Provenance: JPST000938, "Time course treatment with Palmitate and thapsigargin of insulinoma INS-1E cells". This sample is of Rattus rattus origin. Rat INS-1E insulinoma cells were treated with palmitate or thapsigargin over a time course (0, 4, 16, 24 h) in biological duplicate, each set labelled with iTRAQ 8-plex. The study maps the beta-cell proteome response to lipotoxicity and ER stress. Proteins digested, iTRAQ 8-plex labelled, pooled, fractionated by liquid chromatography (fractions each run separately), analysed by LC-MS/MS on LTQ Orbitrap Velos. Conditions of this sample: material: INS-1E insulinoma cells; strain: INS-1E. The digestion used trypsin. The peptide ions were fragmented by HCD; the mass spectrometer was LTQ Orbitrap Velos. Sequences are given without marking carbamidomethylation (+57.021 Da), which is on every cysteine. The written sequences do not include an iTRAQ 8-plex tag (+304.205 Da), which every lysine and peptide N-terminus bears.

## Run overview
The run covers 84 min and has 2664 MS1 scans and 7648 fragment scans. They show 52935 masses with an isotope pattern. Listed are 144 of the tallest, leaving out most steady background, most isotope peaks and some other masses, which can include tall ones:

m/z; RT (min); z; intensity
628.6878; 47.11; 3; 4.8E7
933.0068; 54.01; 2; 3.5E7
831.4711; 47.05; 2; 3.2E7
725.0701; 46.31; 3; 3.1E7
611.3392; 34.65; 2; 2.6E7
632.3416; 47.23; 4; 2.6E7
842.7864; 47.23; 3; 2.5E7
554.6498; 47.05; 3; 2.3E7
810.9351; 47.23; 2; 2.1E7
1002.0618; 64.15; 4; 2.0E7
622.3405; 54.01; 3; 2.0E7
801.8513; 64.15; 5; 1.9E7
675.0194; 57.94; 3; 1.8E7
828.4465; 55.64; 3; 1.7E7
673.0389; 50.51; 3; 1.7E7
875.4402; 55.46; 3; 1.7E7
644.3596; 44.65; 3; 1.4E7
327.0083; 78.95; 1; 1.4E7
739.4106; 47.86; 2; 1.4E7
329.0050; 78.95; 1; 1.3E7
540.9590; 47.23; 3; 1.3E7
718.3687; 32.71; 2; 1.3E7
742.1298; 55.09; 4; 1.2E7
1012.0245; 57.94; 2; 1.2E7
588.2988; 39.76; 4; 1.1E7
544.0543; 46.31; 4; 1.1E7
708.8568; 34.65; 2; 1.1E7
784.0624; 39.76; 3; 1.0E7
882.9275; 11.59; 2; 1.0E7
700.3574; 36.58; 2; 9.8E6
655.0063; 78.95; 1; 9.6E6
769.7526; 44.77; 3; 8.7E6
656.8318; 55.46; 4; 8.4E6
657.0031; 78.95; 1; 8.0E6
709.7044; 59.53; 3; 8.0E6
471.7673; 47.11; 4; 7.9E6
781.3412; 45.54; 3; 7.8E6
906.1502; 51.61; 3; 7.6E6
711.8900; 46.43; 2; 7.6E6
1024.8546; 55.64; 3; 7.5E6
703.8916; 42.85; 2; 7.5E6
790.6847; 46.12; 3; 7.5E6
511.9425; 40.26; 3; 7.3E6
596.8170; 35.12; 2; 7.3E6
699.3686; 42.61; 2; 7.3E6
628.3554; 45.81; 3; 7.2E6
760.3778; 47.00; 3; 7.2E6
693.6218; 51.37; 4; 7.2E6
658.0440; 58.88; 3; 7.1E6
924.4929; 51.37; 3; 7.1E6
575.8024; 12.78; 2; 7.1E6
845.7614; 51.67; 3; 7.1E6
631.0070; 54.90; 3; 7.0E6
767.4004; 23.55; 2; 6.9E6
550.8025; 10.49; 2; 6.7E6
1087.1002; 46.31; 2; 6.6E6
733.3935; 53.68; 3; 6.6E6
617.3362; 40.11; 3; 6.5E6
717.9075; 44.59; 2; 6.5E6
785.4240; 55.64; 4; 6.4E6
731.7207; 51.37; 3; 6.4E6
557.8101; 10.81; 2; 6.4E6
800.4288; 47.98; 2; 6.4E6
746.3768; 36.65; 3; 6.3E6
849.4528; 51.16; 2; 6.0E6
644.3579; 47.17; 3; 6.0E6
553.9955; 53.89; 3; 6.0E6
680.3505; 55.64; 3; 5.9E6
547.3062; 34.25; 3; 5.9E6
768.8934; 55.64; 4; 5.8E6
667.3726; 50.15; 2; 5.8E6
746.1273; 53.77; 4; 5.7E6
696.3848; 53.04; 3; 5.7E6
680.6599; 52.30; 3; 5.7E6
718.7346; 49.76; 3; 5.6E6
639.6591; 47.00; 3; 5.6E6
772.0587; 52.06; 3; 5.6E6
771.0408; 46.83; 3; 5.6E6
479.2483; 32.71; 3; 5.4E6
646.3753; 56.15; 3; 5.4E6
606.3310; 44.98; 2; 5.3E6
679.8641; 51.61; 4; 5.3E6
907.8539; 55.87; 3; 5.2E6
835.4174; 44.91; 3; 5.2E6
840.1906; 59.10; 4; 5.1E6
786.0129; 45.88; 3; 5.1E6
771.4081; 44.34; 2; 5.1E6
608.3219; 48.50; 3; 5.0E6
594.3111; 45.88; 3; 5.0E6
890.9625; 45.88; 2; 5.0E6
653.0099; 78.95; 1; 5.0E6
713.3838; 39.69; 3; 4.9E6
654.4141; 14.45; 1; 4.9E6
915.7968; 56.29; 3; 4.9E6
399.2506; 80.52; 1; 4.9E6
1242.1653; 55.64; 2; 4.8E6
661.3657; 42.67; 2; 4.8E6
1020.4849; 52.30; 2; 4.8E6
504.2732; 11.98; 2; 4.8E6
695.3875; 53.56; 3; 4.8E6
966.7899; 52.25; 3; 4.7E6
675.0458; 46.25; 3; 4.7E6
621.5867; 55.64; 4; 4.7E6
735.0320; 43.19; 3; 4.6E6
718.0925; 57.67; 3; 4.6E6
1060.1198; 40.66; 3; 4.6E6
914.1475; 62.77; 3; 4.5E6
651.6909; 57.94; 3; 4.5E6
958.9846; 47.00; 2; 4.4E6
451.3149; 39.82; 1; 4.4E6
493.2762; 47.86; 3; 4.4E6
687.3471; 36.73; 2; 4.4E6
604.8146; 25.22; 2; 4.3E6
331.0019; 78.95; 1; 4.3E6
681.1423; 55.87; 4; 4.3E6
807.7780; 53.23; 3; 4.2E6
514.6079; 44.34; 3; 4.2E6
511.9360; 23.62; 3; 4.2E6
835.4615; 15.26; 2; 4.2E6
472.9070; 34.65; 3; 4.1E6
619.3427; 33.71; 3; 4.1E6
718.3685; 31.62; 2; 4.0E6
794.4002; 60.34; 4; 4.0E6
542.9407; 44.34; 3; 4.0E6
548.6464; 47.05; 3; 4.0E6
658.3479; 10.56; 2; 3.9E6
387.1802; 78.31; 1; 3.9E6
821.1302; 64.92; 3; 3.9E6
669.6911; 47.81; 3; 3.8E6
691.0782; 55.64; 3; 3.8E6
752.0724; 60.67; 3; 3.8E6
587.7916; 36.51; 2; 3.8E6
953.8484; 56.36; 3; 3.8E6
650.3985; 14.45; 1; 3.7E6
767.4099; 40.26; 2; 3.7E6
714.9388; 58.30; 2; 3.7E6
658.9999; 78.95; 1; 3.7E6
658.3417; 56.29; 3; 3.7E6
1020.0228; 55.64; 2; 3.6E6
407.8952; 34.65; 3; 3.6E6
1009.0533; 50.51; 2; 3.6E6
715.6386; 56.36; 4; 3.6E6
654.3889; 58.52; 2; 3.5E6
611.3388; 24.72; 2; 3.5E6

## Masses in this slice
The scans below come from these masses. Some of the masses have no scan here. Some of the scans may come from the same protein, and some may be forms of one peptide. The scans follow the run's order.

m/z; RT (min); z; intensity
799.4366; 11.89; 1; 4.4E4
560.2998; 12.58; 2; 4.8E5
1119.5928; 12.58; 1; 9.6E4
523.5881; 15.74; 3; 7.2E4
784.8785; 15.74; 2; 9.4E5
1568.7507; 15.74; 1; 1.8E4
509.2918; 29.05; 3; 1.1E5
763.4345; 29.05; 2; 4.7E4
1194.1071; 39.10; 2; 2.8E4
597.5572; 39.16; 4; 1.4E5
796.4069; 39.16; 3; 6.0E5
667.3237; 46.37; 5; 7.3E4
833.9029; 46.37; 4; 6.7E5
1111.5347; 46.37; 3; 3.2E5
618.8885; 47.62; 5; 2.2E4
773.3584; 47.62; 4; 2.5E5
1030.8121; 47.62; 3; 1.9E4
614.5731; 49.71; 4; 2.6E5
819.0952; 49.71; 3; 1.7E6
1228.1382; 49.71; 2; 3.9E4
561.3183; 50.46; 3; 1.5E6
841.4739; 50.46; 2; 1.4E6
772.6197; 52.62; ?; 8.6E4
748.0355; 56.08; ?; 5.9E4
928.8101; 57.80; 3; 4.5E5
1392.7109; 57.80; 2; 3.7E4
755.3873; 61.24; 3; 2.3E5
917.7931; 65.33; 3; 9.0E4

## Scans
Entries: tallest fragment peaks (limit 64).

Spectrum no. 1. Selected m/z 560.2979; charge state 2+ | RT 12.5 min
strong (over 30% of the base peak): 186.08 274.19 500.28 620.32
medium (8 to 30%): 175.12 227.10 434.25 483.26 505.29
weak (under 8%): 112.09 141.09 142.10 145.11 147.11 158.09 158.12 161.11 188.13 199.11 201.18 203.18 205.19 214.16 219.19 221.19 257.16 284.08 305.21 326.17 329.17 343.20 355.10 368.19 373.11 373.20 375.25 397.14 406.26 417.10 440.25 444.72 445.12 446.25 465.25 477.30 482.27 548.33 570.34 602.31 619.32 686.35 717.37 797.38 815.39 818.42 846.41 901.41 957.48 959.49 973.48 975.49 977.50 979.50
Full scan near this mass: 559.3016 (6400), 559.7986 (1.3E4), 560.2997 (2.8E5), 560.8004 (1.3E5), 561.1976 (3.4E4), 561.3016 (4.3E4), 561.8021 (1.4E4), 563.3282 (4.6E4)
Putative peptide: EADPEVR 0.99
From: Importin 4 (Predicted), isoform CRA_b (Ipo4, A6KH24, Rattus norvegicus)
Peak identities: 175.12 y1, 274.19 y2, 500.28 y4, 686.35 y6, 434.25 b1, 505.29 b2, 620.32 b3, 717.37 b4, 846.41 b5, 158.09 y1-17, 257.16 y2-17, 482.27 y4-18, 483.26 y4-17, 602.31 b3-18, 406.26 a1, 477.30 a2, 818.42 a5, 199.11 PE-28 internal, 227.10 PE internal, 326.17 PEV internal, 112.09 Imm-R-17, 305.21 intact tag

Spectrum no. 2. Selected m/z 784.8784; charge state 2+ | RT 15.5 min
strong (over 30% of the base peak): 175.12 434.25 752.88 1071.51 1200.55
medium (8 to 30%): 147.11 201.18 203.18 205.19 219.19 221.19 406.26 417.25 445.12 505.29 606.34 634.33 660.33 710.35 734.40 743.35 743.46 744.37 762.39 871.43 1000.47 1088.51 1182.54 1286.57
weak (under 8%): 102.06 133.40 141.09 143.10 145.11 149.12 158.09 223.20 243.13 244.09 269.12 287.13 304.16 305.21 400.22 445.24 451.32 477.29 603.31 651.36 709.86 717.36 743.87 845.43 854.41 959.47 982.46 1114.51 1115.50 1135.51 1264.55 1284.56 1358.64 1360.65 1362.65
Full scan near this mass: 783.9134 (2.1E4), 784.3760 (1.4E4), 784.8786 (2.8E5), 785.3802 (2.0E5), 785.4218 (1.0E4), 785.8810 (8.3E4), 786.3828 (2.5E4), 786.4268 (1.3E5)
Putative peptide: EAEQM[Oxidation]GGELER 0.99
From: Nuclear mitotic apparatus protein 1 (Numa1, F1LW91, Rattus norvegicus)
Peak identities: 175.12 y1, 304.16 y2, 417.25 y3, 603.31 y5, 660.33 y6, 1135.51 y10, 434.25 b1, 505.29 b2, 634.33 b3, 762.39 b4, 158.09 y1-17, 287.13 y2-17, 400.22 y3-17, 871.43 y8-64, 1000.47 y9-64, 1071.51 y10-64, 845.43 b5-64, 959.47 b7-64, 1088.51 b8-64, 406.26 a1, 477.29 a2, 606.34 a3, 734.40 a4, 752.88 parent-64^2+, 244.09 GGE internal, 102.06 Imm-E, 305.21 intact tag

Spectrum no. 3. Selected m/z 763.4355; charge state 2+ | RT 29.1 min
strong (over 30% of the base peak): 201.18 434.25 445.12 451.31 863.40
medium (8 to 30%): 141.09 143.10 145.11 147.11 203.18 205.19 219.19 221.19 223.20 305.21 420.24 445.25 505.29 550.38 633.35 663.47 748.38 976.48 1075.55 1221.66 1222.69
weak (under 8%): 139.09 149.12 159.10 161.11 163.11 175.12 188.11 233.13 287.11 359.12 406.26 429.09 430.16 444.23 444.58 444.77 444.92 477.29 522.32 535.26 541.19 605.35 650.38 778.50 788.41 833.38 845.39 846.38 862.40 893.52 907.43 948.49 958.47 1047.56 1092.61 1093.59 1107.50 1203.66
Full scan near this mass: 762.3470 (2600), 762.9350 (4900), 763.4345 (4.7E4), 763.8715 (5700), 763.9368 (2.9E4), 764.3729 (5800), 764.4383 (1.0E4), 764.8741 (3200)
Putative peptide: EAQDDLVK 0.99
From: Ezrin (Ezr, P31977, Rattus norvegicus)
Peak identities: 451.31 y1, 550.38 y2, 663.47 y3, 778.50 y4, 893.52 y5, 1092.61 y7, 434.25 b1, 505.29 b2, 633.35 b3, 748.38 b4, 863.40 b5, 976.48 b6, 1075.55 b7, 845.39 b5-18, 846.38 b5-17, 958.47 b6-18, 406.26 a1, 477.29 a2, 605.35 a3, 948.49 a6, 1047.56 a7, 359.12 QDD internal, 430.16 AQDD internal, 305.21 intact tag, 1093.59 y7 13C

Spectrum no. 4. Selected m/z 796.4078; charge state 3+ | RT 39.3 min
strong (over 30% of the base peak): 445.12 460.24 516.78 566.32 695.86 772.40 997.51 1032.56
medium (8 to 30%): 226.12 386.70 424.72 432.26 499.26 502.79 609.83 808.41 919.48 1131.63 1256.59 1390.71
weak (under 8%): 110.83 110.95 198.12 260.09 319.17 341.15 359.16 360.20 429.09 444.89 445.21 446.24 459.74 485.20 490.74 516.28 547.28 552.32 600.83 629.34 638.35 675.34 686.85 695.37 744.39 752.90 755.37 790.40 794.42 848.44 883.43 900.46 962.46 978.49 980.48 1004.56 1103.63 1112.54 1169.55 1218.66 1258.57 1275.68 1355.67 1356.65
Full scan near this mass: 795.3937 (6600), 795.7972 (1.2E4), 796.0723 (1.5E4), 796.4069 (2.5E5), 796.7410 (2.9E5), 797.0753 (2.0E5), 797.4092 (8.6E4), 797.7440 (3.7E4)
Putative peptide: REEEALVSGDPQPQDLGSR 0.99
From: Chromobox 4 (Cbx4, A0A8I6ACN6, Rattus norvegicus)
Peak identities: 319.17 y3, 432.26 y4, 547.28 y5, 675.34 y6, 772.40 y7, 386.70 y7^2+, 900.46 y8, 997.51 y9, 499.26 y9^2+, 1112.54 y10, 1169.55 y11, 1256.59 y12, 1355.67 y13, 360.20 b3^2+, 848.44 b4, 424.72 b4^2+, 919.48 b5, 460.24 b5^2+, 1032.56 b6, 516.78 b6^2+, 1131.63 b7, 566.32 b7^2+, 1218.66 b8, 609.83 b8^2+, 1275.68 b9, 638.35 b9^2+, 1390.71 b10, 695.86 b10^2+, 744.39 b11^2+, 808.41 b12^2+, 978.49 b15^2+, 755.37 y7-17, 883.43 y8-17, 980.48 y9-17, 490.74 y9-17^2+, 600.83 b8-18^2+, 629.34 b9-18^2+, 686.85 b10-18^2+, 1004.56 a6, 1103.63 a7, 790.40 parent-18^3+, 198.12 PQ-28 internal, 226.12 PQ internal, 260.09 SGD internal, 341.15 DPQ internal, 359.16 VSGD internal, 1356.65 y13 13C

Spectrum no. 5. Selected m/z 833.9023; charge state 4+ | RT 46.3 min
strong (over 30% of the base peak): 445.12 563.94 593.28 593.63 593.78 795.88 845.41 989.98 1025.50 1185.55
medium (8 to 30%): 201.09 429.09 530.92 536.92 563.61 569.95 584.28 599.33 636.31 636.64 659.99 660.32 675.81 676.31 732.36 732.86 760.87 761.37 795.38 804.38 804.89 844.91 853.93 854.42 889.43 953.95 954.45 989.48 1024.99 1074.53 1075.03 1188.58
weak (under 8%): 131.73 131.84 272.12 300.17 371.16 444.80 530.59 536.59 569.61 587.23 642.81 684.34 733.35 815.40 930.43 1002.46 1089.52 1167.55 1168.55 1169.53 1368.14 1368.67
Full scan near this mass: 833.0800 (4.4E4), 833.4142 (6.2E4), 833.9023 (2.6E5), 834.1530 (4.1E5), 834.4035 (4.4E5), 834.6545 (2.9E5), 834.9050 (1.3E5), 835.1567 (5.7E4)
Putative peptide: SHFQSDTQDLGSVAEAAVPSADSEPGAAQR 0.90
From: Ribosomal RNA processing 1B (Rrp1b, A0ABK0LB97, Rattus norvegicus)
Peak identities: 599.33 y6, 300.17 y6^2+, 815.40 y8, 930.43 y9, 1185.55 y12, 593.28 y12^2+, 642.81 y13^2+, 675.81 b9^2+, 732.36 b10^2+, 760.87 b11^2+, 804.38 b12^2+, 853.93 b13^2+, 889.43 b14^2+, 953.95 b15^2+, 989.48 b16^2+, 1024.99 b17^2+, 1074.53 b18^2+, 1167.55 y12-18, 1168.55 y12-17, 584.28 y12-18^2+, 804.89 y17-18^2+, 854.42 y18-18^2+, 1089.52 b7-18, 795.38 b12-18^2+, 795.88 b12-17^2+, 844.91 b13-18^2+, 845.41 b13-17^2+, 201.09 AE internal, 272.12 AEA internal, 371.16 PSAD internal, 587.23 PSADSE internal, 593.78 y12^2+ 13C, 676.31 b9^2+ 13C, 732.86 b10^2+ 13C, 761.37 b11^2+ 13C, 954.45 b15^2+ 13C, 989.98 b16^2+ 13C, 1025.50 b17^2+ 13C, 1075.03 b18^2+ 13C, 1169.53 y12-17 13C

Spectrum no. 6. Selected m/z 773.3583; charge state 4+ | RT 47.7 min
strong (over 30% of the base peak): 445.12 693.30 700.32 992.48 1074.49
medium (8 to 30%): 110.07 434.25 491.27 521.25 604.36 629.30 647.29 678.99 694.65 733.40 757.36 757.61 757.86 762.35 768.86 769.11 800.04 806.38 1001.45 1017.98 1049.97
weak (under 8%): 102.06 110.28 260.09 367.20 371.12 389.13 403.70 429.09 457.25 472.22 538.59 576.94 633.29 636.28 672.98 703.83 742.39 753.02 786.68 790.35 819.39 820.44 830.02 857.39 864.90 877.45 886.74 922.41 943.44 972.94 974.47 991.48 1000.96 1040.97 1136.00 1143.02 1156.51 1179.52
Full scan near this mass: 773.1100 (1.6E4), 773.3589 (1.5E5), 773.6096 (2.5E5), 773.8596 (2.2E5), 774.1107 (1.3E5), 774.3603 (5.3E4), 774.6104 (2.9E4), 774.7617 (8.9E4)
Putative peptide: EGIESGDPGTDDGRFYFHLGDAM[Oxidation]QR 0.99
From: Aspartate-beta-hydroxylase (Asph, A0ABK0M848, Rattus norvegicus)
Peak identities: 521.25 y4, 636.28 y5, 693.30 y6, 806.38 y7, 403.70 y7^2+, 943.44 y8, 472.22 y8^2+, 538.59 y13^3+, 864.90 y14^2+, 576.94 y14^3+, 922.41 y15^2+, 972.94 y16^2+, 1001.45 y17^2+, 1049.97 y18^2+, 700.32 y18^3+, 1136.00 y20^2+, 1179.52 y21^2+, 786.68 y21^3+, 434.25 b1, 491.27 b2, 604.36 b3, 733.40 b4, 820.44 b5, 877.45 b6, 992.48 b7, 1000.96 b16^2+, 1074.49 b17^2+, 1143.02 b18^2+, 762.35 b18^3+, 800.04 b19^3+, 857.39 b21^3+, 457.25 y4-64, 629.30 y6-64, 742.39 y7-64, 1017.98 y18-64^2+, 1040.97 y18-18^2+, 974.47 b7-18, 757.36 parent-64^4+, 768.86 parent-18^4+, 769.11 parent-17^4+, 260.09 SGD internal, 389.13 ESGD internal, 102.06 Imm-E, 110.07 Imm-H, 757.61 parent-64^4+ 13C, 757.86 parent-64^4+ 13C2

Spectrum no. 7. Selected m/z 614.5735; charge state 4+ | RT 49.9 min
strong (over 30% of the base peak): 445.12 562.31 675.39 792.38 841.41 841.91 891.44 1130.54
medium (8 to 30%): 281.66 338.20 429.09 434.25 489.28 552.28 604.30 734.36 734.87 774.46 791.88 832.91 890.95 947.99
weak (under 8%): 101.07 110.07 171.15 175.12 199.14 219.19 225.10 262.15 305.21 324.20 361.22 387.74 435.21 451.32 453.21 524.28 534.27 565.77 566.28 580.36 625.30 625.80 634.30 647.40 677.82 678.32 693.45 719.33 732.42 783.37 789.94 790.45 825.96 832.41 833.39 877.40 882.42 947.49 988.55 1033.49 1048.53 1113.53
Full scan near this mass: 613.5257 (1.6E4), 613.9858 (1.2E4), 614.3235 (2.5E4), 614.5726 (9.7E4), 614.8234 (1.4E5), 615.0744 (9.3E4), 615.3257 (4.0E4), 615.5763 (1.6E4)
Putative peptide: EQIVVDLSHPGVSADDQVSR 0.99
From: UDP-glucose 6-dehydrogenase (Ugdh, O70199, Rattus norvegicus)
Peak identities: 175.12 y1, 262.15 y2, 361.22 y3, 489.28 y4, 604.30 y5, 719.33 y6, 877.40 y8, 1033.49 y10, 1130.54 y11, 565.77 y11^2+, 634.30 y12^2+, 677.82 y13^2+, 734.36 y14^2+, 791.88 y15^2+, 841.41 y16^2+, 890.95 y17^2+, 947.49 y18^2+, 434.25 b1, 562.31 b2, 675.39 b3, 774.46 b4, 988.55 b6, 789.94 b12^2+, 1113.53 y11-17, 625.30 y12-18^2+, 832.41 y16-18^2+, 832.91 y16-17^2+, 882.42 y17-17^2+, 647.40 a3, 171.15 VV-28 internal, 199.14 VV internal, 225.10 SH internal, 453.21 DLSH internal, 101.07 Imm-Q, 110.07 Imm-H, 305.21 intact tag, 566.28 y11^2+ 13C, 625.80 y12-18^2+ 13C, 678.32 y13^2+ 13C, 734.87 y14^2+ 13C, 792.38 y15^2+ 13C, 841.91 y16^2+ 13C, 891.44 y17^2+ 13C, 947.99 y18^2+ 13C

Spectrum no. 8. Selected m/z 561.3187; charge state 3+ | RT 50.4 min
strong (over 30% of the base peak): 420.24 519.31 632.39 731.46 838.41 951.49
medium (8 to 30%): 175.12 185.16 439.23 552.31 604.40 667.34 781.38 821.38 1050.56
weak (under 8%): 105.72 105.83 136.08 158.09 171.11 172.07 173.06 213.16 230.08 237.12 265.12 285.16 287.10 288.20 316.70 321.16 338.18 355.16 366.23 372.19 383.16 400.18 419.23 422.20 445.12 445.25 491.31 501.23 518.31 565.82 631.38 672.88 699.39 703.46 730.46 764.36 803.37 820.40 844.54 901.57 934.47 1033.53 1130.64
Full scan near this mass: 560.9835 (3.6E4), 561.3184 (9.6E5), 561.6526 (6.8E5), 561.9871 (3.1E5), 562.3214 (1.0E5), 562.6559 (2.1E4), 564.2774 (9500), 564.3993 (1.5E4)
Putative peptide: DVIVIGNDITYR 0.99
From: Acetyl-CoA carboxylase 1 (Acaca, P11497, Rattus norvegicus)
Peak identities: 175.12 y1, 338.18 y2, 439.23 y3, 552.31 y4, 667.34 y5, 781.38 y6, 838.41 y7, 951.49 y8, 1050.56 y9, 420.24 b1, 519.31 b2, 632.39 b3, 731.46 b4, 844.54 b5, 901.57 b6, 1130.64 b8, 158.09 y1-17, 321.16 y2-17, 422.20 y3-17, 764.36 y6-17, 820.40 y7-18, 821.38 y7-17, 934.47 y8-17, 1033.53 y9-17, 491.31 a2, 604.40 a3, 703.46 a4, 171.11 IG internal, 172.07 GN internal, 185.16 VI-28 internal, 213.16 VI internal, 230.08 ND internal, 237.12 TY-28 internal, 265.12 TY internal, 285.16 IGN internal, 287.10 GND internal, 400.18 IGND internal, 136.08 Imm-Y

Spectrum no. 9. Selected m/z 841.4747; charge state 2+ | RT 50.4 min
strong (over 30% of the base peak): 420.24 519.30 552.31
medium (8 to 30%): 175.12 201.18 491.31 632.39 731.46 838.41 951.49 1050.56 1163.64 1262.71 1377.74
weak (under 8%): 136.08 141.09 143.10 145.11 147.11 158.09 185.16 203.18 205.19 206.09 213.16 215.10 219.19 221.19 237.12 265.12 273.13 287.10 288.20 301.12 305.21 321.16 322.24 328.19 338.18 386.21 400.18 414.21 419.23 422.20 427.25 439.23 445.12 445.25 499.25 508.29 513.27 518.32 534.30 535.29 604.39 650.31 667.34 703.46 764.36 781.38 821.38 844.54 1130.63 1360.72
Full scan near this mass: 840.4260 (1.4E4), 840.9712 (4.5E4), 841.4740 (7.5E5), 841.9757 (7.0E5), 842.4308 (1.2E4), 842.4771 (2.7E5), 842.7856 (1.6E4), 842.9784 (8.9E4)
Same neutral mass as scan 8, at another charge and at about the same time. Recurring here: scan 8's y2, y3, y4, y5, y6, y7, y8 and y9.
Putative peptide: DVIVIGNDITYR 0.99
From: Acetyl-CoA carboxylase 1 (Acaca, P11497, Rattus norvegicus)
Peak identities: 175.12 y1, 338.18 y2, 439.23 y3, 552.31 y4, 667.34 y5, 781.38 y6, 838.41 y7, 951.49 y8, 1050.56 y9, 1163.64 y10, 1262.71 y11, 420.24 b1, 519.30 b2, 632.39 b3, 731.46 b4, 844.54 b5, 1130.63 b8, 158.09 y1-17, 321.16 y2-17, 422.20 y3-17, 534.30 y4-18, 535.29 y4-17, 650.31 y5-17, 764.36 y6-17, 821.38 y7-17, 491.31 a2, 604.39 a3, 703.46 a4, 185.16 VI-28 internal, 213.16 VI internal, 237.12 TY-28 internal, 265.12 TY internal, 287.10 GND internal, 400.18 IGND internal, 136.08 Imm-Y, 305.21 intact tag

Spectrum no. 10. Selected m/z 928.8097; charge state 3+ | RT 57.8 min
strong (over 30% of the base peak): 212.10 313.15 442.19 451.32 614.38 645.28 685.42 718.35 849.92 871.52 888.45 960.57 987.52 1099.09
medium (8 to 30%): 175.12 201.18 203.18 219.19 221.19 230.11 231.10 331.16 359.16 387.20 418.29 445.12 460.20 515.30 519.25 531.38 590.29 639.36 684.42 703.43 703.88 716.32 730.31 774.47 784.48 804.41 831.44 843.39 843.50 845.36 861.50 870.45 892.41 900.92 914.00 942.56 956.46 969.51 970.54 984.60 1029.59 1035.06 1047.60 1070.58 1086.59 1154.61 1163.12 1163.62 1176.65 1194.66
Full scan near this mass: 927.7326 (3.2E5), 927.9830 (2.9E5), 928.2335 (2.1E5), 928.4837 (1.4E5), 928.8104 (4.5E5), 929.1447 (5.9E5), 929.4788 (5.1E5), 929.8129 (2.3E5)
Putative peptide: LLGDASVSFTENCVVGIQANTER 0.99
From: Fumarate hydratase, mitochondrial (Fh, P14408, Rattus norvegicus)
Peak identities: 175.12 y1, 519.25 y4, 590.29 y5, 718.35 y6, 831.44 y7, 888.45 y8, 987.52 y9, 1086.59 y10, 418.29 b1, 531.38 b2, 703.43 b4, 774.47 b5, 861.50 b6, 960.57 b7, 1047.60 b8, 1194.66 b9, 387.20 y3-18, 969.51 y9-18, 685.42 b4-18, 843.50 b6-18, 942.56 b7-18, 1029.59 b8-18, 1176.65 b9-18, 231.10 TE internal

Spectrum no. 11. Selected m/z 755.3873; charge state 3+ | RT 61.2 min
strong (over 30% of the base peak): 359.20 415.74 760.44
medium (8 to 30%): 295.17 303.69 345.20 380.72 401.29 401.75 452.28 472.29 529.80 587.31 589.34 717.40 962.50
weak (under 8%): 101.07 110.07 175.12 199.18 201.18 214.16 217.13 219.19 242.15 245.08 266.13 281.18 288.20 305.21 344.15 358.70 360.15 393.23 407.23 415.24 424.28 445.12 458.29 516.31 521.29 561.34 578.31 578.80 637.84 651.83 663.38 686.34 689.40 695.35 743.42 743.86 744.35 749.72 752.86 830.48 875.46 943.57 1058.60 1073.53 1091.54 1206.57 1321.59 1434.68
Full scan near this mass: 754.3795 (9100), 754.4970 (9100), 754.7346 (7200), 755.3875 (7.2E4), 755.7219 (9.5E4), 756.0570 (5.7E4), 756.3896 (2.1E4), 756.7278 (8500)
Putative peptide: FHQLLDDESDPFDILR 0.99
From: Intracellular hyaluronan-binding protein 4 (Habp4, A1L1K8, Rattus norvegicus)
Peak identities: 175.12 y1, 288.20 y2, 401.29 y3, 516.31 y4, 663.38 y5, 760.44 y6, 380.72 y6^2+, 875.46 y7, 962.50 y8, 1091.54 y9, 1206.57 y10, 1321.59 y11, 1434.68 y12, 452.28 b1, 589.34 b2, 295.17 b2^2+, 717.40 b3, 359.20 b3^2+, 830.48 b4, 415.74 b4^2+, 943.57 b5, 472.29 b5^2+, 1058.60 b6, 529.80 b6^2+, 587.31 b7^2+, 651.83 b8^2+, 695.35 b9^2+, 752.86 b10^2+, 1073.53 y9-18, 407.23 b4-17^2+, 521.29 b6-17^2+, 578.31 b7-18^2+, 578.80 b7-17^2+, 686.34 b9-18^2+, 743.86 b10-18^2+, 744.35 b10-17^2+, 424.28 a1, 561.34 a2, 689.40 a3, 749.72 parent-17^3+, 214.16 QL-28 internal, 242.15 QL internal, 245.08 DE internal, 266.13 HQ internal, 344.15 LDD internal, 360.15 DPF internal, 101.07 Imm-Q, 110.07 Imm-H, 305.21 intact tag

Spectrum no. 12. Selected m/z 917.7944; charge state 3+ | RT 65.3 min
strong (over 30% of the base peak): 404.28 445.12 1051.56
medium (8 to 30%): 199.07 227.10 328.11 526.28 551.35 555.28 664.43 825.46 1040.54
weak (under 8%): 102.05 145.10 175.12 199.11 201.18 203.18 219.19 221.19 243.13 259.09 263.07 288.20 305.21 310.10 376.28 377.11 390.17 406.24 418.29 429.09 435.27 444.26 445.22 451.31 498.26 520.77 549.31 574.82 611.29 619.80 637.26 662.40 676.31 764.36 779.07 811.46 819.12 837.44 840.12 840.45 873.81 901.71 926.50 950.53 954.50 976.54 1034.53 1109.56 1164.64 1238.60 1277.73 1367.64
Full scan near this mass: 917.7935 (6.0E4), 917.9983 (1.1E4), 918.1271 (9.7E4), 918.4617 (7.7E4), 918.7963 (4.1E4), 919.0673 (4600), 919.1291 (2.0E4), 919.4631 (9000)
Putative peptide: not identified

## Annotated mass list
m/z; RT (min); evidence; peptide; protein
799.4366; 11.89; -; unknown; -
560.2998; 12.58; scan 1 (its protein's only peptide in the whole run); EADPEVR; Ipo4 (rests on one peptide)
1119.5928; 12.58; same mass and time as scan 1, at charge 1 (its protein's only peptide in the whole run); EADPEVR; Ipo4 (rests on one peptide)
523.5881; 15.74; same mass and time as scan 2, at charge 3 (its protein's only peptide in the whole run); EAEQM[Oxidation]GGELER; Numa1 (rests on one peptide)
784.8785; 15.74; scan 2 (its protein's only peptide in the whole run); EAEQM[Oxidation]GGELER; Numa1 (rests on one peptide)
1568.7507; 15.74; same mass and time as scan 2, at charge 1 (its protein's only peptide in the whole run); EAEQM[Oxidation]GGELER; Numa1 (rests on one peptide)
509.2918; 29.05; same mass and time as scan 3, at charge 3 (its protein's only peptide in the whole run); EAQDDLVK; Ezr (rests on one peptide)
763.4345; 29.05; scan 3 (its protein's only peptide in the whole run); EAQDDLVK; Ezr (rests on one peptide)
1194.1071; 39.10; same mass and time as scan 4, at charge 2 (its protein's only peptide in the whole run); REEEALVSGDPQPQDLGSR; Cbx4 (rests on one peptide)
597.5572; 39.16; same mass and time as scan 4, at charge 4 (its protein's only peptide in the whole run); REEEALVSGDPQPQDLGSR; Cbx4 (rests on one peptide)
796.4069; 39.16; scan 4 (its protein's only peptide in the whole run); REEEALVSGDPQPQDLGSR; Cbx4 (rests on one peptide)
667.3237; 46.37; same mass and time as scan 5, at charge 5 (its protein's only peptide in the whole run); SHFQSDTQDLGSVAEAAVPSADSEPGAAQR; Rrp1b (rests on one peptide)
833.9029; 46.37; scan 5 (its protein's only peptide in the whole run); SHFQSDTQDLGSVAEAAVPSADSEPGAAQR; Rrp1b (rests on one peptide)
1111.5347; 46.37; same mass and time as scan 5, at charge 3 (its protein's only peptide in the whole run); SHFQSDTQDLGSVAEAAVPSADSEPGAAQR; Rrp1b (rests on one peptide)
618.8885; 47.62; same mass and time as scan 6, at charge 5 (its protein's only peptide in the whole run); EGIESGDPGTDDGRFYFHLGDAM[Oxidation]QR; Asph (rests on one peptide)
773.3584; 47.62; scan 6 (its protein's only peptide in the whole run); EGIESGDPGTDDGRFYFHLGDAM[Oxidation]QR; Asph (rests on one peptide)
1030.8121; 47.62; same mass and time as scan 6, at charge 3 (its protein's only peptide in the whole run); EGIESGDPGTDDGRFYFHLGDAM[Oxidation]QR; Asph (rests on one peptide)
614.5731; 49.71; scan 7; EQIVVDLSHPGVSADDQVSR; Ugdh
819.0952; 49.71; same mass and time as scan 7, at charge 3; EQIVVDLSHPGVSADDQVSR; Ugdh
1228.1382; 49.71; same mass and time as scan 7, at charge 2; EQIVVDLSHPGVSADDQVSR; Ugdh
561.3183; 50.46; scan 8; DVIVIGNDITYR; Acaca
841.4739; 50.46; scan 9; DVIVIGNDITYR; Acaca
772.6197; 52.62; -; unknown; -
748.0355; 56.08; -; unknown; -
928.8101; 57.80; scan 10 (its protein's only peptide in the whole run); LLGDASVSFTENCVVGIQANTER; Fh (rests on one peptide)
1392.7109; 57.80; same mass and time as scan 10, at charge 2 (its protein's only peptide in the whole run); LLGDASVSFTENCVVGIQANTER; Fh (rests on one peptide)
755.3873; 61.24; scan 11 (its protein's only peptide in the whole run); FHQLLDDESDPFDILR; Habp4 (rests on one peptide)
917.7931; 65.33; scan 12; unknown; -